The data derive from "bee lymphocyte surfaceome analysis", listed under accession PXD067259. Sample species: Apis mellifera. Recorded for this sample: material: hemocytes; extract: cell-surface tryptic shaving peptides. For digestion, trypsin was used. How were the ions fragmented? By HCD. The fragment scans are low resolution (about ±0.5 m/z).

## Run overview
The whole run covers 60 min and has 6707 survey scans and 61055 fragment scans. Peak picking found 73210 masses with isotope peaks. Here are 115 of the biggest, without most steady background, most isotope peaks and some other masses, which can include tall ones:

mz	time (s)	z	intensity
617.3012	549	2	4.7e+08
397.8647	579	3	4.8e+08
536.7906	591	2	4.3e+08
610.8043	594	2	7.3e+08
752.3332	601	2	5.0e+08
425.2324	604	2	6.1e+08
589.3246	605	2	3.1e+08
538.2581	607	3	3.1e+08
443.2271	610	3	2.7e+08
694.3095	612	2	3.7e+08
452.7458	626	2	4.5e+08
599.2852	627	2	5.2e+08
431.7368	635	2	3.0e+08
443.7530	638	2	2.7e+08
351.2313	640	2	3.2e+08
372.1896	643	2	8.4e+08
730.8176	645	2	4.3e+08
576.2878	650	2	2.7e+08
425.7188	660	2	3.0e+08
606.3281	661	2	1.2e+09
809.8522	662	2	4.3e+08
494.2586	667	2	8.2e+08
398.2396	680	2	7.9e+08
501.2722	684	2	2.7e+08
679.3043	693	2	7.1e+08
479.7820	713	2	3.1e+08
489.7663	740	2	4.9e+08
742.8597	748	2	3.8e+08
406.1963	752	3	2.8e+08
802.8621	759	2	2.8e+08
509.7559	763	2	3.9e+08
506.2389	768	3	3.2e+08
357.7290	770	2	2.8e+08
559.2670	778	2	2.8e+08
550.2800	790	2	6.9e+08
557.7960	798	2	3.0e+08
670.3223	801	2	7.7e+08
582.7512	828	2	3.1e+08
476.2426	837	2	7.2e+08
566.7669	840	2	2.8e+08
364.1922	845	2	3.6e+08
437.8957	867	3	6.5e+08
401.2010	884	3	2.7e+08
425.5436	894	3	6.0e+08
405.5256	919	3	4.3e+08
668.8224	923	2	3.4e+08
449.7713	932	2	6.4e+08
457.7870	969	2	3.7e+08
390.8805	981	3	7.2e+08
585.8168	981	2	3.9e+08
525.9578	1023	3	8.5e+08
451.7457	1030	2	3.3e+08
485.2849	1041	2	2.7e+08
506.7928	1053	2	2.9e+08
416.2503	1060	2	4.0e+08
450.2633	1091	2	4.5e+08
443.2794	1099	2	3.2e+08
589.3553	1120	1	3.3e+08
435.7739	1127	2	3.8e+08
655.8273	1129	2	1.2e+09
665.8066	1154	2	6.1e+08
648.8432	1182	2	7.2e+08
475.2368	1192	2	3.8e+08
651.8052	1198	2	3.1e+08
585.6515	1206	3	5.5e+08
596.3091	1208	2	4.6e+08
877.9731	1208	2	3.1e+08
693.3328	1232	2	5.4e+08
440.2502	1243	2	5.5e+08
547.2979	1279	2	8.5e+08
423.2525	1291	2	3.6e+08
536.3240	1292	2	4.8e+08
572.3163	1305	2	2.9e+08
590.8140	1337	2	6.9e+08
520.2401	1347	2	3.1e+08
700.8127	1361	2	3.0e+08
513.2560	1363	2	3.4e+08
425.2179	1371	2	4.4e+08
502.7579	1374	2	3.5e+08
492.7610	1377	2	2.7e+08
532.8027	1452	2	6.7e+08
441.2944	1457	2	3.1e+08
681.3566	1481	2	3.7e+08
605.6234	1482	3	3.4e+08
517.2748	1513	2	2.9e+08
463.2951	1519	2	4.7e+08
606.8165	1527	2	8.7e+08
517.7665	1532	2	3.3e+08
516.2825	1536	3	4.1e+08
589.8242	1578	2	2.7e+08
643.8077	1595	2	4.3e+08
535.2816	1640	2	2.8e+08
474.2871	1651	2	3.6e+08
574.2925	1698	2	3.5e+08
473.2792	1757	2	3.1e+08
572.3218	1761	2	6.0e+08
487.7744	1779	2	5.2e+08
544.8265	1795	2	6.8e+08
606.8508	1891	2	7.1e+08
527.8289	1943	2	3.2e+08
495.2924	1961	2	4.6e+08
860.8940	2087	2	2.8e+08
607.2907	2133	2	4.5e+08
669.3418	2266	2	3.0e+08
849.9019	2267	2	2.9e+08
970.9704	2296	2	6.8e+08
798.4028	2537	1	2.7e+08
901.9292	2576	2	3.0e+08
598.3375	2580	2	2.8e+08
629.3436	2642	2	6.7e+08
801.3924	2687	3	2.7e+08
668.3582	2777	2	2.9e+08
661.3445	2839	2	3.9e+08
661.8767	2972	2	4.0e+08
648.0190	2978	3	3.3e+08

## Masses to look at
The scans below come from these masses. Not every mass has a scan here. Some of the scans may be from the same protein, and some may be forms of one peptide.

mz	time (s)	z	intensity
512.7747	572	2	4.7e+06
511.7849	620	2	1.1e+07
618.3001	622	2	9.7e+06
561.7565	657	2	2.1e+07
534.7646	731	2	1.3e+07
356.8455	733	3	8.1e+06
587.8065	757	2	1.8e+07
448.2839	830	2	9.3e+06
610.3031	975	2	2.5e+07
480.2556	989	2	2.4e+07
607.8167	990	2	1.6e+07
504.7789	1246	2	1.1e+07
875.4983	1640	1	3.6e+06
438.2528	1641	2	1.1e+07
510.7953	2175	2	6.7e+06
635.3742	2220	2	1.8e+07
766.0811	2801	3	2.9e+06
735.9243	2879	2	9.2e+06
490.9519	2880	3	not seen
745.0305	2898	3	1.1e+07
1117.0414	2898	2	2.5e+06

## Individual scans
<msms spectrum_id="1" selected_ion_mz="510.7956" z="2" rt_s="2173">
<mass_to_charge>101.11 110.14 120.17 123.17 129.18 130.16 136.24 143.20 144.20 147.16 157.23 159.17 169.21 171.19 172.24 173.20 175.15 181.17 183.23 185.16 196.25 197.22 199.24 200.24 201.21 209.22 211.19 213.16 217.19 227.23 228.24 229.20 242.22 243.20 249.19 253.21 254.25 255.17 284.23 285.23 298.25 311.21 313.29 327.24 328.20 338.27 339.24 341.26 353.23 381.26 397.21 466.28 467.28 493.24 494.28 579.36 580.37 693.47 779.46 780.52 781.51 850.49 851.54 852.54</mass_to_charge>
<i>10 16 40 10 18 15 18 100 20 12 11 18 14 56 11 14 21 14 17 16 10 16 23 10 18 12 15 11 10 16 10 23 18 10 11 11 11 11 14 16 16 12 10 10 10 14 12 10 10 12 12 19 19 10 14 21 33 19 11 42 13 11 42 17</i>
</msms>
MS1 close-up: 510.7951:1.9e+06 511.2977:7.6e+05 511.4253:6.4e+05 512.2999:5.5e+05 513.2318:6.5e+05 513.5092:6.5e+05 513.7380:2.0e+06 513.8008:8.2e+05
Top hit: GLASLLQYR [99%]
From: Microsomal triglyceride transfer protein large subunit (551250, A0A7M7R9P8)
Matched peaks:
143.20 → a2
171.19 → b2
175.15 → y1
579.36 → y4
466.28 → y3
136.24 → Imm-Y
242.22 → b3
338.27 → y2
311.21 → b4-H2O
779.46 → y6
850.49 → y7

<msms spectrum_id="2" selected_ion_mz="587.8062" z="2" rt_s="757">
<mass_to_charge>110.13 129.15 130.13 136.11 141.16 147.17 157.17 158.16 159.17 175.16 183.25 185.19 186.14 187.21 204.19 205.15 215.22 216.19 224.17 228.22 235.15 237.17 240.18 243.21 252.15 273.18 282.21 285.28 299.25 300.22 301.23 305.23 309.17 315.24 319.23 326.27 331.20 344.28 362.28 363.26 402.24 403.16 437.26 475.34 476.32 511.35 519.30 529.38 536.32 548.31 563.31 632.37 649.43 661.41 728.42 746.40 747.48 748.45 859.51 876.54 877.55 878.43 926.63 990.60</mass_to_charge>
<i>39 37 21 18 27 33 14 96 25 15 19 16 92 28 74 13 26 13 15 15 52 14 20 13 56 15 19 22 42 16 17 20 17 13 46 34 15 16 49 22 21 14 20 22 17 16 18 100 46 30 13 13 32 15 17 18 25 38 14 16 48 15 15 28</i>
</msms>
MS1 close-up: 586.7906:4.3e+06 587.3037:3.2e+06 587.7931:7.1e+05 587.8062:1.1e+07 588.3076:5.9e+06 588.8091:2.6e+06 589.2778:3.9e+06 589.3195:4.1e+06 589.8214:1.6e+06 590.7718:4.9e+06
Top hit: NALESNALGTGK [99%]
From: Microsomal triglyceride transfer protein large subunit (551250, A0A7M7R9P8)
Matched peaks:
158.16 → a2
186.14 → b2
204.19 → y2
362.28 → y4
299.25 → b3
129.15 → y1-H2O
147.17 → y1
747.48 → y8
475.34 → y5
305.23 → y3
282.21 → b3-NH3
876.54 → y9
344.28 → y4-H2O
859.51 → y9-NH3

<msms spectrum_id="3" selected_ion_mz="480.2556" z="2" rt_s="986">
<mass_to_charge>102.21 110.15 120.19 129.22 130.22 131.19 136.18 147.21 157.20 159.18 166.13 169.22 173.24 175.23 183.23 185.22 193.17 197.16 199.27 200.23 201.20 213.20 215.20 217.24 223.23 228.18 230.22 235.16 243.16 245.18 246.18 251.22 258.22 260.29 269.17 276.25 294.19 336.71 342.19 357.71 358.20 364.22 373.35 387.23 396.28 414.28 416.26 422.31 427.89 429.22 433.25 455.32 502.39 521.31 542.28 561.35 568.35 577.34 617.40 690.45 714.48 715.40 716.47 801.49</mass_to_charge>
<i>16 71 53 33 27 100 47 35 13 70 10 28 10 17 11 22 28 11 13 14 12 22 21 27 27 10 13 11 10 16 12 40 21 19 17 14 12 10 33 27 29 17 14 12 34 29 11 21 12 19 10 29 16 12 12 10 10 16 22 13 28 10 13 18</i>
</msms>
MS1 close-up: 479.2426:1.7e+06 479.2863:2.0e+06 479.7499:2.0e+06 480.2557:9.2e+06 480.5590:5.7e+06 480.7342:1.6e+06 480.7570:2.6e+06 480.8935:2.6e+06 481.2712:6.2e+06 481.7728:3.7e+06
Top hit: SASPDELLK [99%]
From: Microsomal triglyceride transfer protein large subunit (551250, A0A7M7R9P8)
Matched peaks:
131.19 → a2
159.18 → b2
147.21 → y1
129.22 → y1-H2O
714.48 → y6
617.40 → y5
260.29 → y2
801.49 → y7
502.39 → y4
373.35 → y3
715.40 → y6 iso1
228.18 → b3-H2O

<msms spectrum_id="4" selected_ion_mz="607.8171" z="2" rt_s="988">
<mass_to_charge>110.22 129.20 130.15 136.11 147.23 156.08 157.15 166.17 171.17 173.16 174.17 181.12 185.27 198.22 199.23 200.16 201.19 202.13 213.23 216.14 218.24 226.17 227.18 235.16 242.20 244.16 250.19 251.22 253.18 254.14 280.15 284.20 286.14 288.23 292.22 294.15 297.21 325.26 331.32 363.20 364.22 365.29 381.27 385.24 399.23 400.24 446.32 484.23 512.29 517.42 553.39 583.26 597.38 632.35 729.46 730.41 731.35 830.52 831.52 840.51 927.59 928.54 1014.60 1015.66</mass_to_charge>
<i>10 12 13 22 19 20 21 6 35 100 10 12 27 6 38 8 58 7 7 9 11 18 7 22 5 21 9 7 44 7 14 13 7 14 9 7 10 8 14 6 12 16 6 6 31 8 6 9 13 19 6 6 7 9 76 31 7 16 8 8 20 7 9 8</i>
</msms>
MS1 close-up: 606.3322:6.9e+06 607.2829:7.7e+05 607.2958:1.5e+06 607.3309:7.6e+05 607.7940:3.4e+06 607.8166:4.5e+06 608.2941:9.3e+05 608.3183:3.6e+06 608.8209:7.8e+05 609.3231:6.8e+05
Top hit: SLSPTPDADIAK [99%]
From: Microsomal triglyceride transfer protein large subunit (551250, A0A7M7R9P8)
Matched peaks:
173.16 → a2
729.46 → y7
201.19 → b2
730.41 → y7 iso1
927.59 → y9
147.23 → y1
517.42 → y5
365.29 → y7^2
830.52 → y8
288.23 → b3
331.32 → y3
130.15 → y1-NH3
129.20 → y1-H2O
218.24 → y2
1014.60 → y10
632.35 → y6
831.52 → y8 iso1
928.54 → y9 iso1
385.24 → b4
583.26 → b6
446.32 → y4

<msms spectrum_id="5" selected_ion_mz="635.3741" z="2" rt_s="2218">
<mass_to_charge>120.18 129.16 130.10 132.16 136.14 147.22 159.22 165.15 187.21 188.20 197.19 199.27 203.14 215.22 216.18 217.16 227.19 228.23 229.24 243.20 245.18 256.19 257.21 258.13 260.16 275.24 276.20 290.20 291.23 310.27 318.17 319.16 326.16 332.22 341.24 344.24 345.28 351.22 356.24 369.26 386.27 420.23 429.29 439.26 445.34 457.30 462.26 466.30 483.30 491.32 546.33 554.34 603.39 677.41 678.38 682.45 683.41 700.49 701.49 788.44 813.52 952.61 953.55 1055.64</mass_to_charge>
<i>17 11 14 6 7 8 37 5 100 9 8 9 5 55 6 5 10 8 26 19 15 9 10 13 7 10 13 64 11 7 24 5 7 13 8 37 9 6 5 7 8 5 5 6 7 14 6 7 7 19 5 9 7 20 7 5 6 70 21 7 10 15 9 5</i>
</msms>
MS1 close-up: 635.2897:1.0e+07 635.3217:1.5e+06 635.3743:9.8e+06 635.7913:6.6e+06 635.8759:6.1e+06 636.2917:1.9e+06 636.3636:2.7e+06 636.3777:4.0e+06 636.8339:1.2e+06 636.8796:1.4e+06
Top hit: TLELLPGTLNAK [99%]
From: Microsomal triglyceride transfer protein large subunit (551250, A0A7M7R9P8)
Matched peaks:
187.21 → a2
700.49 → y7
215.22 → b2
344.24 → b3
701.49 → y7 iso1
457.30 → b4
130.10 → y1-NH3
332.22 → y3
129.16 → y1-H2O
813.52 → y8
197.19 → b2-H2O
147.22 → y1
445.34 → y4
603.39 → y6
326.16 → b3-H2O
439.26 → b4-H2O
683.41 → y7-NH3
429.29 → a4
1055.64 → y10
546.33 → y5
682.45 → y7-H2O

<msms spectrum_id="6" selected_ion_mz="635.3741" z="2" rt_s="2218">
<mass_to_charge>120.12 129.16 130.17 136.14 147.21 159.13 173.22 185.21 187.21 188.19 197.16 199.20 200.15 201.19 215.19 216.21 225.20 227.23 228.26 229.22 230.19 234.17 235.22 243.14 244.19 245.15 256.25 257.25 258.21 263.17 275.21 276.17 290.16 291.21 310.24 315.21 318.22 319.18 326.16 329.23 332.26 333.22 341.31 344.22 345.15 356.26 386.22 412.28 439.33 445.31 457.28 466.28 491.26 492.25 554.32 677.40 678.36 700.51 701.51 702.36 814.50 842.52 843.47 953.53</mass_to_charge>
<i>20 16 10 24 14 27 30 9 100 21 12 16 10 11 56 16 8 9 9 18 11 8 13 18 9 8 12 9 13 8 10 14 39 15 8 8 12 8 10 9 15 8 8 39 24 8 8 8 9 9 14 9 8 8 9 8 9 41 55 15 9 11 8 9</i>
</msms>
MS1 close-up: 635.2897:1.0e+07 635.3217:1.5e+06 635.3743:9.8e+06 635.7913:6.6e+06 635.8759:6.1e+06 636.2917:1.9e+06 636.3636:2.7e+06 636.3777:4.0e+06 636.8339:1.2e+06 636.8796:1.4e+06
Same precursor as scan 5 and at about the same time. Shared peaks include scan 5's b2, b3, b4, y1, y3, y4 and y7.
Top hit: TLELLPGTLNAK [99%]
From: Microsomal triglyceride transfer protein large subunit (551250, A0A7M7R9P8)
Matched peaks:
187.21 → a2
215.19 → b2
700.51 → y7
344.22 → b3
129.16 → y1-H2O
332.26 → y3
147.21 → y1
457.28 → b4
197.16 → b2-H2O
201.19 → y2-NH3
326.16 → b3-H2O
445.31 → y4
439.33 → b4-H2O
315.21 → y3-NH3

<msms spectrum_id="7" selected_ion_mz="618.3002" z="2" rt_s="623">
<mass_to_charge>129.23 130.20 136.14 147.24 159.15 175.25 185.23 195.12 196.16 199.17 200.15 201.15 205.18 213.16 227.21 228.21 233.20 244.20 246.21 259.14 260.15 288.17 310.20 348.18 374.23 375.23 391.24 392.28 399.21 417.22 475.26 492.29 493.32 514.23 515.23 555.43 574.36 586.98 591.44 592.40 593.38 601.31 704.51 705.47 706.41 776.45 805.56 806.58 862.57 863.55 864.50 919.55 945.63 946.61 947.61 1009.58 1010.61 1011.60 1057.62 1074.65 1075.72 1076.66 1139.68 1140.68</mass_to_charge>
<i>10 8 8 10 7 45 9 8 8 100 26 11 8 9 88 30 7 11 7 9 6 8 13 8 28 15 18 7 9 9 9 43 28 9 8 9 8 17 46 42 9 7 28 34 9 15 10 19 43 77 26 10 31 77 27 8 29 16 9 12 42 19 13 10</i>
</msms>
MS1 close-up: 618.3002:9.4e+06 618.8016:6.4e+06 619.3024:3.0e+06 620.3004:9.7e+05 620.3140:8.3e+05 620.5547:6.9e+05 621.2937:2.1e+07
Top hit: PEM(+15.99)GTIVTSER [99%]
From: Microsomal triglyceride transfer protein large subunit (551250, A0A7M7R9P8)
Matched peaks:
199.17 → a2
227.21 → b2
591.44 → y5
175.25 → y1
862.57 → y8
492.29 → y4
374.23 → b3
704.51 → y6
391.24 → y3
805.56 → y7
475.26 → y4-NH3
514.23 → b5-H2O
574.36 → y5-NH3
1009.58 → y9

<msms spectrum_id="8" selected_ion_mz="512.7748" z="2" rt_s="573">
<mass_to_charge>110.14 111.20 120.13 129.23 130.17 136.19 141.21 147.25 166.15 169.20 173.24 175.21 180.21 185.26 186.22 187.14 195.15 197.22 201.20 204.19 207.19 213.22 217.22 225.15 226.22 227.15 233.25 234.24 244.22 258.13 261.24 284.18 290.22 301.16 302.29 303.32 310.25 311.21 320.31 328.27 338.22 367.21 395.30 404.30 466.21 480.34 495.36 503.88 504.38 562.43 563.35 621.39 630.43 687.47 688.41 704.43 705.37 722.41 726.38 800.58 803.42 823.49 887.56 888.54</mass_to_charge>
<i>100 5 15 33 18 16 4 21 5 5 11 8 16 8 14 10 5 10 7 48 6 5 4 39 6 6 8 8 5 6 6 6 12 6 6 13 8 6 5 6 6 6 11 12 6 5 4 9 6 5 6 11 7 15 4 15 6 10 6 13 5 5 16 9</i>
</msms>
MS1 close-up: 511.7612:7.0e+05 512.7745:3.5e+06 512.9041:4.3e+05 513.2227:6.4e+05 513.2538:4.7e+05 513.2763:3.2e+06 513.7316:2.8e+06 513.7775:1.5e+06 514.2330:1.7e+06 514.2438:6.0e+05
Top hit: HSLGPETVGK [99%]
From: Microsomal triglyceride transfer protein large subunit (551250, A0A7M7R9P8)
Matched peaks:
204.19 → y2
225.15 → b2
129.23 → y1-H2O
147.25 → y1
887.56 → y9
687.47 → y7
704.43 → b7-H2O
186.22 → y2-H2O
800.58 → y8
303.32 → y3
404.30 → y4
621.39 → b6
395.30 → b4
197.22 → a2
722.41 → b7
888.54 → y9 iso1
503.88 → p-H2O^2
310.25 → a3
630.43 → y6
705.37 → b7-H2O iso1
367.21 → a4
207.19 → b2-H2O
338.22 → b3
320.31 → b3-H2O
803.42 → b8-H2O
688.41 → y7 iso1

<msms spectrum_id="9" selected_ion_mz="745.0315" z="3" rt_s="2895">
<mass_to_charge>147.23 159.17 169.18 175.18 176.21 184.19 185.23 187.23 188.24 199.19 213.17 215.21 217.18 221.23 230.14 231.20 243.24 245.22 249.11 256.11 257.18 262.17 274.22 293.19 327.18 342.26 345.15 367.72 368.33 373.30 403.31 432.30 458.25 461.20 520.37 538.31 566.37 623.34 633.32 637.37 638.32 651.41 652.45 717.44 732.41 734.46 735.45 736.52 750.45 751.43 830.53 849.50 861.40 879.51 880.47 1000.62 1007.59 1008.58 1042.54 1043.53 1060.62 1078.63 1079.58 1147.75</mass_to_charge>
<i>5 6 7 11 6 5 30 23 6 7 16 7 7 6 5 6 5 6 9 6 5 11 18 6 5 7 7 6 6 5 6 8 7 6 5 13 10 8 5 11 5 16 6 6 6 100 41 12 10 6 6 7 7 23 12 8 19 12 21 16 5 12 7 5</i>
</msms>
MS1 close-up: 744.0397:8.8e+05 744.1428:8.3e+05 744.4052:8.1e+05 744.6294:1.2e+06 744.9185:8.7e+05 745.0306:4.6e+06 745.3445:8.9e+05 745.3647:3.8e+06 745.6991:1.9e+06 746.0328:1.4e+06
Top hit: EDVGHLVEYLAGTDPAYEVR [99%]
From: Microsomal triglyceride transfer protein large subunit (551250, A0A7M7R9P8)
Matched peaks:
734.46 → y6
735.45 → y6 iso1
879.51 → b8
1042.54 → b9
1007.59 → y9
274.22 → y2
1043.53 → b9 iso1
651.41 → b6
538.31 → b5
1078.63 → y10
1008.58 → y9 iso1
880.47 → b8 iso1
175.18 → y1
637.37 → y5
750.45 → b7 or b14^2
566.37 → y4
623.34 → a6
1079.58 → y10 iso1
849.50 → y7
861.40 → b8-H2O
217.18 → a2
245.22 → b2
403.31 → y3
652.45 → b6 iso1
367.72 → y6^2
717.44 → y6-NH3
732.41 → b7-H2O
520.37 → b5-H2O
638.32 → y5 iso1
1060.62 → y10-H2O

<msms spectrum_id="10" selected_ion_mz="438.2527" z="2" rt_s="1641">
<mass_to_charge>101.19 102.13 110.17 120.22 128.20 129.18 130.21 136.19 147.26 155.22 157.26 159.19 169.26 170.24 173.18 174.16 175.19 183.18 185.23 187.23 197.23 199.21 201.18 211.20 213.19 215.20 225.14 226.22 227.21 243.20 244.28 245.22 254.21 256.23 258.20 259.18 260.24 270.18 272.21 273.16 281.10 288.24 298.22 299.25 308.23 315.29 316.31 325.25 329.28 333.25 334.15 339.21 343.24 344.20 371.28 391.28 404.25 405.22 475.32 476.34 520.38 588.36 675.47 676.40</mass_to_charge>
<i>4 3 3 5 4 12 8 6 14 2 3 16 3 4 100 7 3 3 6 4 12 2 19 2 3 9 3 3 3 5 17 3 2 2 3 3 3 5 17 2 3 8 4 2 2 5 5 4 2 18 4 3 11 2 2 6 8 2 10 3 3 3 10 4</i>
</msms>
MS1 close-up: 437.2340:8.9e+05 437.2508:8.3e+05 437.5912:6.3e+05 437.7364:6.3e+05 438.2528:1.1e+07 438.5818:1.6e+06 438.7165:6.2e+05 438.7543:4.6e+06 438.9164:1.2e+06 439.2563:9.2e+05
Top hit: SLSIAAWK [99%]
From: Microsomal triglyceride transfer protein large subunit (551250, A0A7M7R9P8)
Matched peaks:
173.18 → a2
201.18 → b2
333.25 → y2
159.19 → Imm-W
147.26 → y1
129.18 → y1-H2O
675.47 → y6
475.32 → y4
288.24 → b3
404.25 → y3
270.18 → b3-H2O
676.40 → y6 iso1
476.34 → y4 iso1
260.24 → a3
588.36 → y5
183.18 → b2-H2O
405.22 → y3 iso1

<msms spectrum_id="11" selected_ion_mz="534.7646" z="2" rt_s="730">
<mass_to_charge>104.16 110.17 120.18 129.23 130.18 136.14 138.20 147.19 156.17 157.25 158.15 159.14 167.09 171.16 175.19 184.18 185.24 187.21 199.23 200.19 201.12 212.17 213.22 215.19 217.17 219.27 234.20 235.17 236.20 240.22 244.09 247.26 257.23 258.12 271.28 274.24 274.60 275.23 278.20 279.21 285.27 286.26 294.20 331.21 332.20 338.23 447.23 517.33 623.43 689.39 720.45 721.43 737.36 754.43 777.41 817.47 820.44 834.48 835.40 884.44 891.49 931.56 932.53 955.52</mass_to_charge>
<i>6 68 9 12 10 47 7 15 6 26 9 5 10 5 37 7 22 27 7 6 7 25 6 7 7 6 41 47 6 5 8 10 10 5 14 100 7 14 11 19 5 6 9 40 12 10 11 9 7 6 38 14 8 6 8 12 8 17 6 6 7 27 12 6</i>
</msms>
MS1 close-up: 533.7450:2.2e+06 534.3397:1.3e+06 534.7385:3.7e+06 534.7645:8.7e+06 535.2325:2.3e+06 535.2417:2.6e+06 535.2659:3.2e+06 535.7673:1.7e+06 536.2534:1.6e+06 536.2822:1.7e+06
Top hit: HPNPSFDVR [99%]
From: Microsomal triglyceride transfer protein large subunit (551250, A0A7M7R9P8)
Matched peaks:
274.24 → y2
235.17 → b2
331.21 → b3-H2O
720.45 → y6
175.19 → y1
931.56 → y8
157.25 → y1-H2O
834.48 → y7
721.43 → y6 iso1
817.47 → y7-NH3
932.53 → y8 iso1
257.23 → y2-NH3
120.18 → Imm-F
777.41 → b7-H2O
623.43 → y5
217.17 → b2-H2O
835.40 → y7 iso1

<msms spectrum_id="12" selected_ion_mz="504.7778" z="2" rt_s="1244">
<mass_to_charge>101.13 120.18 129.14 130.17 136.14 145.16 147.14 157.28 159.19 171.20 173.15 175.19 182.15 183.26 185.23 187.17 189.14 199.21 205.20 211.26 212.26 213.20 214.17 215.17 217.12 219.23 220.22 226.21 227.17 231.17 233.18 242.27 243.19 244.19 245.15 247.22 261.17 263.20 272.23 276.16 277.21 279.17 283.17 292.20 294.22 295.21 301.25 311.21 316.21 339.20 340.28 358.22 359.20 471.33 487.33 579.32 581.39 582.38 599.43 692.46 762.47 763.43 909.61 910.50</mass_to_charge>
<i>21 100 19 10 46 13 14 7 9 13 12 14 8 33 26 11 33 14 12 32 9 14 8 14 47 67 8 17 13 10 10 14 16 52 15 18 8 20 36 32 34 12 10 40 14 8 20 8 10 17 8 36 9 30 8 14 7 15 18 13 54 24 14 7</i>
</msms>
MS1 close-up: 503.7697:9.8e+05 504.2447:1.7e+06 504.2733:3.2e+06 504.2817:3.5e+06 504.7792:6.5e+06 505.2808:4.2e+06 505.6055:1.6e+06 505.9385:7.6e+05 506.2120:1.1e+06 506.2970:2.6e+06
Top hit: VFYQIGGPK [99%]
From: Microsomal triglyceride transfer protein large subunit (551250, A0A7M7R9P8)
Matched peaks:
120.18 → Imm-F
219.23 → a2
762.47 → y7
244.19 → y2
136.14 → Imm-Y
358.22 → y4
471.33 → y5
763.43 → y7 iso1
301.25 → y3
129.14 → y1-H2O
599.43 → y6
247.22 → b2
226.21 → y2-H2O
582.38 → y6-NH3
147.14 → y1
909.61 → y8
283.17 → y3-H2O
359.20 → y4 iso1
581.39 → y6-H2O
910.50 → y8 iso1

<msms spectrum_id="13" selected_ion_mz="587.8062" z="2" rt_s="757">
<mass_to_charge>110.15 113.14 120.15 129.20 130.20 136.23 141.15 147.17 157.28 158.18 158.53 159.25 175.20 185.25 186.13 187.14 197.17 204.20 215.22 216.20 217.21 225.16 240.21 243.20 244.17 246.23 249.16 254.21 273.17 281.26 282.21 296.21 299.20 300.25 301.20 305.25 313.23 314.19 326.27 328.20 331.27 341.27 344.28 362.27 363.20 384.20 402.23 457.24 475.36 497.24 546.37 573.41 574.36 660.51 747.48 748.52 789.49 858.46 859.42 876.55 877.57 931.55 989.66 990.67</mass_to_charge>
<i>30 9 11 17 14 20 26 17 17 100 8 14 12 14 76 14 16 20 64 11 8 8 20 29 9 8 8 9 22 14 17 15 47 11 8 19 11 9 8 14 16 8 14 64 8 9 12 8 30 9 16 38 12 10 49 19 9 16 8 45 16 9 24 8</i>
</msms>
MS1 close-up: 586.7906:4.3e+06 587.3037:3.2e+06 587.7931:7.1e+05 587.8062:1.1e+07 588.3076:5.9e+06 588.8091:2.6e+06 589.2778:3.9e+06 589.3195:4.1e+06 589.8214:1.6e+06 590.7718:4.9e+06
Same precursor as scan 2 and at about the same time. Shared peaks include scan 2's b3, y1, y2, y3, y4, y5, y8 and y9.
Top hit: NALESNALGTGK [99%]
From: Microsomal triglyceride transfer protein large subunit (551250, A0A7M7R9P8)
Matched peaks:
158.18 → a2
186.13 → b2
362.27 → y4
747.48 → y8
299.20 → b3
876.55 → y9
475.36 → y5
989.66 → y10
204.20 → y2
748.52 → y8 iso1
305.25 → y3
147.17 → y1
282.21 → b3-NH3
129.20 → y1-H2O
858.46 → y9-H2O
546.37 → y6
877.57 → y9 iso1
344.28 → y4-H2O
281.26 → b3-H2O
660.51 → y7
497.24 → b5-H2O
859.42 → y9-H2O iso1
363.20 → y4 iso1
990.67 → y10 iso1
457.24 → y5-H2O

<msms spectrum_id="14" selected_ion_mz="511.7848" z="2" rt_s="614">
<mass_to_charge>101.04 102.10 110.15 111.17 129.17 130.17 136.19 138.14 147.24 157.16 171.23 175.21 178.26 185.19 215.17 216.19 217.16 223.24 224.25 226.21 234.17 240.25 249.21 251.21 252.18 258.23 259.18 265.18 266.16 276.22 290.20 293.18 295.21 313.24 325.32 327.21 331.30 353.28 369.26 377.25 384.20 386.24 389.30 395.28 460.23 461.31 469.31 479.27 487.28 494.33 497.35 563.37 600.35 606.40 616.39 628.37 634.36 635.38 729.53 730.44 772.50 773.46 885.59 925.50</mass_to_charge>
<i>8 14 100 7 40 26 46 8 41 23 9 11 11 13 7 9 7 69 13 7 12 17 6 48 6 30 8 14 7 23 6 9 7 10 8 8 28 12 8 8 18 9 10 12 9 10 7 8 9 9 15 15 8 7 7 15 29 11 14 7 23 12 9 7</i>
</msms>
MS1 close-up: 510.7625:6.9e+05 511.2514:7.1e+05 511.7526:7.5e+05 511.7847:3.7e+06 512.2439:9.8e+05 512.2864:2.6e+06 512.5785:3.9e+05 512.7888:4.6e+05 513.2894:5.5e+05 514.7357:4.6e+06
Top hit: HLGSPAAIEK [99%]
From: Microsomal triglyceride transfer protein large subunit (551250, A0A7M7R9P8)
Matched peaks:
223.24 → a2
251.21 → b2
147.24 → y1
129.17 → y1-H2O
258.23 → y2-H2O
634.36 → b7
276.22 → y2
772.50 → y8
563.37 → b6
628.37 → y6
729.53 → b8-H2O
395.28 → b4
773.46 → y8 iso1
635.38 → b7 iso1
389.30 → y3
885.59 → y9
460.23 → y4
377.25 → b4-H2O
730.44 → b8-H2O iso1
606.40 → a7
616.39 → b7-H2O
290.20 → b3-H2O

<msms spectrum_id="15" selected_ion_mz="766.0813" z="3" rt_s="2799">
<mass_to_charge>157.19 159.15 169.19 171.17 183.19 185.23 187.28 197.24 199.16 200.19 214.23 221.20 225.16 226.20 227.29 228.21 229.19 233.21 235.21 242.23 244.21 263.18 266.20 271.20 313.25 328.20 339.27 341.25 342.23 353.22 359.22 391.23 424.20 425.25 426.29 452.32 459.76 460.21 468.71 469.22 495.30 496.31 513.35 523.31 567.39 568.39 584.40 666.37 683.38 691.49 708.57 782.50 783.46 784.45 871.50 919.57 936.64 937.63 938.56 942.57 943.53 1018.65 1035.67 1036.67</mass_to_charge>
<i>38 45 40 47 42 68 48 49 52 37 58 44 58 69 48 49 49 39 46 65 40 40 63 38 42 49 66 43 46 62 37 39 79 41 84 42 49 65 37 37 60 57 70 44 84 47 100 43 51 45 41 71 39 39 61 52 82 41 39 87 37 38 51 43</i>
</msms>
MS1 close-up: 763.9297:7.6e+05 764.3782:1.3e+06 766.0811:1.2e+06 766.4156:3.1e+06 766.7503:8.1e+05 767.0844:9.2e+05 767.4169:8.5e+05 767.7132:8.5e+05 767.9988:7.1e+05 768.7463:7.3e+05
Top hit: QLKPQLLDVYGVASTVASHQAA [99%]
From: Microsomal triglyceride transfer protein large subunit (551250, A0A7M7R9P8)
Matched peaks:
584.40 → y6
942.57 → y10
426.29 → y4
936.64 → b8
513.35 → y5
242.23 → b2
871.50 → y9
214.23 → a2
1035.67 → b9
683.38 → y7
342.23 → a3 or y7^2
1036.67 → b9 iso1
937.63 → b8 iso1
708.57 → b6
784.45 → y8
271.20 → y3-H2O
943.53 → y10 iso1

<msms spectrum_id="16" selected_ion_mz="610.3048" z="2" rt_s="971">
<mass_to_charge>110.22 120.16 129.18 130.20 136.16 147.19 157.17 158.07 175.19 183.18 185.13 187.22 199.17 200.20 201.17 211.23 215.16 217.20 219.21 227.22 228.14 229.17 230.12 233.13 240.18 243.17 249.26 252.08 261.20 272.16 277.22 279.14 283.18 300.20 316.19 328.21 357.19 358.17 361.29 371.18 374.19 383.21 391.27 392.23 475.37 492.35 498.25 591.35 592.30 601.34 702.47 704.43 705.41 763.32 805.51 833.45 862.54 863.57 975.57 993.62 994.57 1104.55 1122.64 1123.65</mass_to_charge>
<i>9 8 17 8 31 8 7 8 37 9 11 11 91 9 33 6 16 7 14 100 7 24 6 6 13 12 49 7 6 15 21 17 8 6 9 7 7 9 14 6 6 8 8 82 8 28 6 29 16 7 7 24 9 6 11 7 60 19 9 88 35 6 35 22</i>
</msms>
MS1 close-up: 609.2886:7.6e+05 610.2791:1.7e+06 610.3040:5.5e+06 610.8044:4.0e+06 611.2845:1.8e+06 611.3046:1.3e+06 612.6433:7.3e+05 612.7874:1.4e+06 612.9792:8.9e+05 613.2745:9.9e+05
Compared with scan 7, the neutral mass is about 15.99 Da lighter. Shared peaks include that scan's b2, y1, y3, y4, y5, y6, y7 and y8. Shifted by that mass: that scan's b3 to 358.17, y9 to 993.62.
Top hit: PEMGTIVTSER [99%]
From: Microsomal triglyceride transfer protein large subunit (551250, A0A7M7R9P8)
Matched peaks:
227.22 → b2
199.17 → a2
993.62 → y9
862.54 → y8
175.19 → y1
994.57 → y9 iso1
1122.64 → y10
591.35 → y5
492.35 → y4
704.43 → y6
1123.65 → y10 iso1
863.57 → y8 iso1
805.51 → y7
975.57 → y9-H2O
705.41 → y6 iso1
358.17 → b3
391.27 → y3
475.37 → y4-NH3
157.17 → y1-H2O
1104.55 → y10-H2O
374.19 → y3-NH3
498.25 → b5-H2O

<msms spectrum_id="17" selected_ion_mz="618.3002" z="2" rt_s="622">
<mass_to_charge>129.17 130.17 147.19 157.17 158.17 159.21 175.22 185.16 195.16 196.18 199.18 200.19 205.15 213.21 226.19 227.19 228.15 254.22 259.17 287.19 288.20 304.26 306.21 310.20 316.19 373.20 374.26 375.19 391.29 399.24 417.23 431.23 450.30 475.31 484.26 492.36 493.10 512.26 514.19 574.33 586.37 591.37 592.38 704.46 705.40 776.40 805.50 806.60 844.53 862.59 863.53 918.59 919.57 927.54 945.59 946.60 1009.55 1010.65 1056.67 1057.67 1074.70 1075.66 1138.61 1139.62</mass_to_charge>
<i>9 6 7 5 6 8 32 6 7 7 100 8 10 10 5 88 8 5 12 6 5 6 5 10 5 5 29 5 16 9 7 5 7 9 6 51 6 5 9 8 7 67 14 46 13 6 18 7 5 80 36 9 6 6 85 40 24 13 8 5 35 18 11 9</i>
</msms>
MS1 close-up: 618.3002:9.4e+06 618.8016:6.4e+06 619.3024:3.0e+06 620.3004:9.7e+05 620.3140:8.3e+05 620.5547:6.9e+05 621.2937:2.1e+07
Same precursor as scan 7 and at about the same time. The peaks in common include that scan's y1, y3, y4, y5, y6, y7, y8 and y9.
Top hit: PEM(+15.99)GTIVTSER [99%]
From: Microsomal triglyceride transfer protein large subunit (551250, A0A7M7R9P8)
Matched peaks:
199.18 → a2
227.19 → b2
862.59 → y8
591.37 → y5
492.36 → y4
704.46 → y6
863.53 → y8 iso1
175.22 → y1
374.26 → b3
1009.55 → y9
805.50 → y7
391.29 → y3
592.38 → y5 iso1
705.40 → y6 iso1
1010.65 → y9 iso1
1138.61 → y10
475.31 → y4-NH3
514.19 → b5-H2O
1139.62 → y10 iso1
574.33 → y5-NH3
806.60 → y7 iso1
158.17 → y1-NH3
304.26 → y2
431.23 → b4
375.19 → b3 iso1
157.17 → y1-H2O
373.20 → y3-H2O
844.53 → y8-H2O

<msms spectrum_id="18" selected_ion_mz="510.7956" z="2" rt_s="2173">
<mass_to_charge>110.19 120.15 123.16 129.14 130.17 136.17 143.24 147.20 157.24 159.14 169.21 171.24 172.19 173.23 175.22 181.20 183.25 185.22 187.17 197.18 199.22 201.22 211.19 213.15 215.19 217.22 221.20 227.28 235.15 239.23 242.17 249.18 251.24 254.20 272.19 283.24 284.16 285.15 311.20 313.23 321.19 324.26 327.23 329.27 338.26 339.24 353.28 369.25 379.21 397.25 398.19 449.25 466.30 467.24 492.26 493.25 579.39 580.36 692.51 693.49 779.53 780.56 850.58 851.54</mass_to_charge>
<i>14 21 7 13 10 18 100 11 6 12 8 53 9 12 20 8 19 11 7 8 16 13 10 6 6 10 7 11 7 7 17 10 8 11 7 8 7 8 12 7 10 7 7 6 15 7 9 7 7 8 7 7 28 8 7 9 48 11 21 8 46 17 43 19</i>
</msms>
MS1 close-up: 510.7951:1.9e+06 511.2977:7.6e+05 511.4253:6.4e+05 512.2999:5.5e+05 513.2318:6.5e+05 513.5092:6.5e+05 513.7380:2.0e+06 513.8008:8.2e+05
The same precursor as scan 1 and at about the same time. The peaks in common include that scan's b2, b3, y1, y2, y3, y4, y6 and y7.
Top hit: GLASLLQYR [99%]
From: Microsomal triglyceride transfer protein large subunit (551250, A0A7M7R9P8)
Matched peaks:
143.24 → a2
171.24 → b2
579.39 → y4
779.53 → y6
850.58 → y7
466.30 → y3
692.51 → y5
175.22 → y1
851.54 → y7 iso1
136.17 → Imm-Y
780.56 → y6 iso1
242.17 → b3
338.26 → y2
311.20 → b4-H2O
580.36 → y4 iso1
321.19 → y2-NH3
467.24 → y3 iso1
693.49 → y5 iso1
449.25 → y3-NH3
329.27 → b4
157.24 → y1-H2O

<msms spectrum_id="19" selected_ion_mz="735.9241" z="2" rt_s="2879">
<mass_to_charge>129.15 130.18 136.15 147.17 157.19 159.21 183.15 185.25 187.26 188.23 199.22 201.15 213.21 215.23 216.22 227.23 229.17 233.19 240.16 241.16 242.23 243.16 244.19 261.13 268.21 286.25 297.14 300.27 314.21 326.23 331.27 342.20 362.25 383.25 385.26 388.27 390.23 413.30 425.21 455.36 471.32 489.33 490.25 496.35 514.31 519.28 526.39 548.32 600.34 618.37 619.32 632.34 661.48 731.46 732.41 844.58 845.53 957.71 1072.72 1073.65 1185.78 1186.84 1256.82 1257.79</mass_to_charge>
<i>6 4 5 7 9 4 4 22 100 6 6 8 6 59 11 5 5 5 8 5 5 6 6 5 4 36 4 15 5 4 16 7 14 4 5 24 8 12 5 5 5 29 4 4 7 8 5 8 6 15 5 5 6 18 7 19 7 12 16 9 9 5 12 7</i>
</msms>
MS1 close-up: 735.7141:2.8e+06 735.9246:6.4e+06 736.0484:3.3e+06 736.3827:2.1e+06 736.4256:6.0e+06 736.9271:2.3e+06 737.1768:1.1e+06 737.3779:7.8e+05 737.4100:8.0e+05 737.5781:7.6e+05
Top hit: TLALDIILETGPSK [99%]
From: Microsomal triglyceride transfer protein large subunit (551250, A0A7M7R9P8)
Matched peaks:
187.26 → a2
215.23 → b2
286.25 → b3
489.33 → y5
388.27 → y4
844.58 → y8
731.46 → y7
1072.72 → y10
331.27 → y3
618.37 → y6
1256.82 → y12
957.71 → y9
1073.65 → y10 iso1
1185.78 → y11
147.17 → y1
845.53 → y8 iso1
732.41 → y7 iso1
1257.79 → y12 iso1
514.31 → b5
129.15 → y1-H2O
600.34 → y6-H2O
314.21 → y3-NH3
619.32 → y6 iso1
1186.84 → y11 iso1
471.32 → y5-H2O
490.25 → y5 iso1
496.35 → b5-H2O
268.21 → b3-H2O

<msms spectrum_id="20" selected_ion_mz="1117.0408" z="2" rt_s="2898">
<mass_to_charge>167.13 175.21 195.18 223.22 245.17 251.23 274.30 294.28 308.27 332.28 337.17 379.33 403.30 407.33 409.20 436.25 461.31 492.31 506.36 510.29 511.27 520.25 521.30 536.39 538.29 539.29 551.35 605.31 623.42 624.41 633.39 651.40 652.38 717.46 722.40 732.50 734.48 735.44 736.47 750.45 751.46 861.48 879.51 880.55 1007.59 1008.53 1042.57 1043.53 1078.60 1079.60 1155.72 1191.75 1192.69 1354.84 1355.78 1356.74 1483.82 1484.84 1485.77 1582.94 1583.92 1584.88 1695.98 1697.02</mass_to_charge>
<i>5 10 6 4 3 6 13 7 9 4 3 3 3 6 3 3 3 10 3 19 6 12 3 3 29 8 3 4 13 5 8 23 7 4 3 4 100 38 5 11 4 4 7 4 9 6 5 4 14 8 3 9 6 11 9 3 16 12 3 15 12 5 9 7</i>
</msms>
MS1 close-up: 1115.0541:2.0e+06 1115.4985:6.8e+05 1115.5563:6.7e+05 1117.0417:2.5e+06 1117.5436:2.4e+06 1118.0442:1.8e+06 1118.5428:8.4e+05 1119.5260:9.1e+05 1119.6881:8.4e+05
The same neutral mass as scan 9, in a different charge state and at about the same time. The peaks in common include that scan's b8, b9, y1, y2, y3, y6, y9 and y10.
Top hit: EDVGHLVEYLAGTDPAYEVR [99%]
From: Microsomal triglyceride transfer protein large subunit (551250, A0A7M7R9P8)
Matched peaks:
734.48 → y6
735.44 → y6 iso1
538.29 → b5
651.40 → b6
510.29 → a5
1483.82 → y13
1582.94 → y14
1078.60 → y10
623.42 → a6
274.30 → y2
1484.84 → y13 iso1
1583.92 → y14 iso1
520.25 → b5-H2O
750.45 → b7
1354.84 → y12
175.21 → y1
1695.98 → y15
1007.59 → y9
1191.75 → y11
1355.78 → y12 iso1
633.39 → b6-H2O
539.29 → b5 iso1
1079.60 → y10 iso1
1697.02 → y15 iso1
652.38 → b6 iso1
879.51 → b8
1008.53 → y9 iso1
1192.69 → y11 iso1
1042.57 → b9
880.55 → b8 iso1
717.46 → y6-NH3
751.46 → b7 iso1
1043.53 → b9 iso1
861.48 → b8-H2O
732.50 → b7-H2O
403.30 → y3
722.40 → a7
1155.72 → b10
245.17 → b2

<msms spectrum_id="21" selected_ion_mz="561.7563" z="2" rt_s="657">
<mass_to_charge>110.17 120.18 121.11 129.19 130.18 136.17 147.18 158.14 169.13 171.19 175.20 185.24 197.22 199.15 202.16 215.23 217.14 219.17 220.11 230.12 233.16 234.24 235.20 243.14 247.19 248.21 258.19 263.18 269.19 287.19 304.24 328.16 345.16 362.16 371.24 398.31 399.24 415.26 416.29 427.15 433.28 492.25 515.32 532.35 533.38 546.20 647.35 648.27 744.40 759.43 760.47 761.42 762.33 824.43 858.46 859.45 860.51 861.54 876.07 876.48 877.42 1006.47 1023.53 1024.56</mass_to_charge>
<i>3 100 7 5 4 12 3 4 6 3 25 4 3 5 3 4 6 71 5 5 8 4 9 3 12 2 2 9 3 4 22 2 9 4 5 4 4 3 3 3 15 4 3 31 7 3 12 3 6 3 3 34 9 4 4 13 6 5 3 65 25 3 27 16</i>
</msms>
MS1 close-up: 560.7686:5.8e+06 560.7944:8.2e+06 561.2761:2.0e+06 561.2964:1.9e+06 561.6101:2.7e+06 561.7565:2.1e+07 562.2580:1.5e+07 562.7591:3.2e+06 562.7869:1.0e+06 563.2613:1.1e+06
Top hit: VFDNDVEER [99%]
From: Microsomal triglyceride transfer protein large subunit (551250, A0A7M7R9P8)
Matched peaks:
120.18 → Imm-F
219.17 → a2
876.48 → y7
761.42 → y6
532.35 → y4
1023.53 → y8
175.20 → y1
877.42 → y7 iso1
304.24 → y2
1024.56 → y8 iso1
433.28 → y3
859.45 → y7-NH3
647.35 → y5
247.19 → b2
762.33 → y6 iso1
533.38 → y4 iso1
744.40 → y6-NH3
860.51 → y7-NH3 iso1
858.46 → y7-H2O
287.19 → y2-NH3
362.16 → b3
158.14 → y1-NH3
416.29 → y3-NH3
648.27 → y5 iso1
415.26 → y3-H2O
1006.47 → y8-NH3
515.32 → y4-NH3

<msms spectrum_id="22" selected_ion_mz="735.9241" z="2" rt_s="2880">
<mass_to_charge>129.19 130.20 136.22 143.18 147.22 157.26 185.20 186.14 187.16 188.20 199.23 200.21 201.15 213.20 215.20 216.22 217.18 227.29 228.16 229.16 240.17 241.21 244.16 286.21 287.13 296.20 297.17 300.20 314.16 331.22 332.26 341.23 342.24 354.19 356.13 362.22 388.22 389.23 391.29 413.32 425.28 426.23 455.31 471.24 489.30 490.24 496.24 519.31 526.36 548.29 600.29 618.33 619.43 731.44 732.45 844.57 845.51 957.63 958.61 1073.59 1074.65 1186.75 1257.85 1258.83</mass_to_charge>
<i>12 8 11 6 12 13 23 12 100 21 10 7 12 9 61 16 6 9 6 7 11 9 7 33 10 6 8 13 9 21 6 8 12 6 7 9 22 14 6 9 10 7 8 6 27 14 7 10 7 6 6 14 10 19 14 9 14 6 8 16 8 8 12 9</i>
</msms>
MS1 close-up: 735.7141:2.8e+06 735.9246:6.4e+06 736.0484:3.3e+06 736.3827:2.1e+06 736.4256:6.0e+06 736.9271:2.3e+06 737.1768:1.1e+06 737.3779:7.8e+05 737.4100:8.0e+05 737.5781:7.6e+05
Same precursor as scan 19 and at about the same time. Recurring here: that scan's y1, y3, y4, y5, y6, y7, y8 and y9.
Top hit: TLALDIILETGPSK [99%]
From: Microsomal triglyceride transfer protein large subunit (551250, A0A7M7R9P8)
Matched peaks:
187.16 → a2
215.20 → b2
286.21 → b3
489.30 → y5
388.22 → y4
331.22 → y3
731.44 → y7
618.33 → y6
129.19 → y1-H2O
147.22 → y1
844.57 → y8
314.16 → y3-NH3
496.24 → b5-H2O
600.29 → y6-H2O
957.63 → y9
471.24 → y5-H2O

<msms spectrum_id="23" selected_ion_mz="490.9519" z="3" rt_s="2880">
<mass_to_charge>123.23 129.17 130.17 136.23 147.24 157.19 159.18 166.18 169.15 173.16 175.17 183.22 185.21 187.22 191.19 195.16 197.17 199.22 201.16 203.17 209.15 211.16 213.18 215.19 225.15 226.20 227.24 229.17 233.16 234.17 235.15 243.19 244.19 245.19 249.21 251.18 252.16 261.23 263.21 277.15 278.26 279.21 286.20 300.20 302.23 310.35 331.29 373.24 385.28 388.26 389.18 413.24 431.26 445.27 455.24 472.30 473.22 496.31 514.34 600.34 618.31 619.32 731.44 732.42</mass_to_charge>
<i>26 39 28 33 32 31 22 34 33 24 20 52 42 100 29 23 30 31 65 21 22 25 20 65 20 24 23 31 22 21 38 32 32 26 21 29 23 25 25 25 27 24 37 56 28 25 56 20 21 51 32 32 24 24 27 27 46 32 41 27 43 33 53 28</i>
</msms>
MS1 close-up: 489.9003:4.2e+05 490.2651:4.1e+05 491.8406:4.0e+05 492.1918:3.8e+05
Same neutral mass as scan 19, at another charge and at about the same time. Recurring here: that scan's b2, b3, b5, y1, y3, y4, y6 and y7.
Top hit: TLALDIILETGPSK [99%]
From: Microsomal triglyceride transfer protein large subunit (551250, A0A7M7R9P8)
Matched peaks:
187.22 → a2
215.19 → b2
331.29 → y3
731.44 → y7
388.26 → y4
618.31 → y6
514.34 → b5
129.17 → y1-H2O
286.20 → b3
147.24 → y1
496.31 → b5-H2O
197.17 → b2-H2O
732.42 → y7 iso1
600.34 → y6-H2O
472.30 → y5-NH3
234.17 → y2

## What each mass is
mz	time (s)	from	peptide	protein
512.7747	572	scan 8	HSLGPETVGK	Microsomal triglyceride transfer protein large subunit (A0A7M7R9P8)
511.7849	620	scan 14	HLGSPAAIEK	Microsomal triglyceride transfer protein large subunit (A0A7M7R9P8)
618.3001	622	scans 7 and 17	PEM(+15.99)GTIVTSER	Microsomal triglyceride transfer protein large subunit (A0A7M7R9P8)
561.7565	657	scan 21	VFDNDVEER	Microsomal triglyceride transfer protein large subunit (A0A7M7R9P8)
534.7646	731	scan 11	HPNPSFDVR	Microsomal triglyceride transfer protein large subunit (A0A7M7R9P8)
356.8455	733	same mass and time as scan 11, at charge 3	HPNPSFDVR	Microsomal triglyceride transfer protein large subunit (A0A7M7R9P8)
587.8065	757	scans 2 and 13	NALESNALGTGK	Microsomal triglyceride transfer protein large subunit (A0A7M7R9P8)
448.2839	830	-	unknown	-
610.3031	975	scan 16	PEMGTIVTSER	Microsomal triglyceride transfer protein large subunit (A0A7M7R9P8)
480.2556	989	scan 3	SASPDELLK	Microsomal triglyceride transfer protein large subunit (A0A7M7R9P8)
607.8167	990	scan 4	SLSPTPDADIAK	Microsomal triglyceride transfer protein large subunit (A0A7M7R9P8)
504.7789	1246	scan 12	VFYQIGGPK	Microsomal triglyceride transfer protein large subunit (A0A7M7R9P8)
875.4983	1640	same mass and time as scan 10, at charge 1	SLSIAAWK	Microsomal triglyceride transfer protein large subunit (A0A7M7R9P8)
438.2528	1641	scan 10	SLSIAAWK	Microsomal triglyceride transfer protein large subunit (A0A7M7R9P8)
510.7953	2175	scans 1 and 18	GLASLLQYR	Microsomal triglyceride transfer protein large subunit (A0A7M7R9P8)
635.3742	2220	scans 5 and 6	TLELLPGTLNAK	Microsomal triglyceride transfer protein large subunit (A0A7M7R9P8)
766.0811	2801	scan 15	QLKPQLLDVYGVASTVASHQAA	Microsomal triglyceride transfer protein large subunit (A0A7M7R9P8)
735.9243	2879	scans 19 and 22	TLALDIILETGPSK	Microsomal triglyceride transfer protein large subunit (A0A7M7R9P8)
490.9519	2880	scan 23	TLALDIILETGPSK	Microsomal triglyceride transfer protein large subunit (A0A7M7R9P8)
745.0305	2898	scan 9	EDVGHLVEYLAGTDPAYEVR	Microsomal triglyceride transfer protein large subunit (A0A7M7R9P8)
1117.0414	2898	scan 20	EDVGHLVEYLAGTDPAYEVR	Microsomal triglyceride transfer protein large subunit (A0A7M7R9P8)

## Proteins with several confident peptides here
- Scans 1, 2, 3, 4, 5, 6, 7, 8, 9, 10, 11, 12, 13, 14, 15, 16, 17, 18, 19, 20, 21, 22 and 23: 15 peptides of Microsomal triglyceride transfer protein large subunit (551250, A0A7M7R9P8). These scans cover residues 157-174, 185-194, 210-218, 253-275, 324-335, 349-357, 366-387, 408-419, 448-457, 504-511, 532-540 and 547-580 of its 894 residues.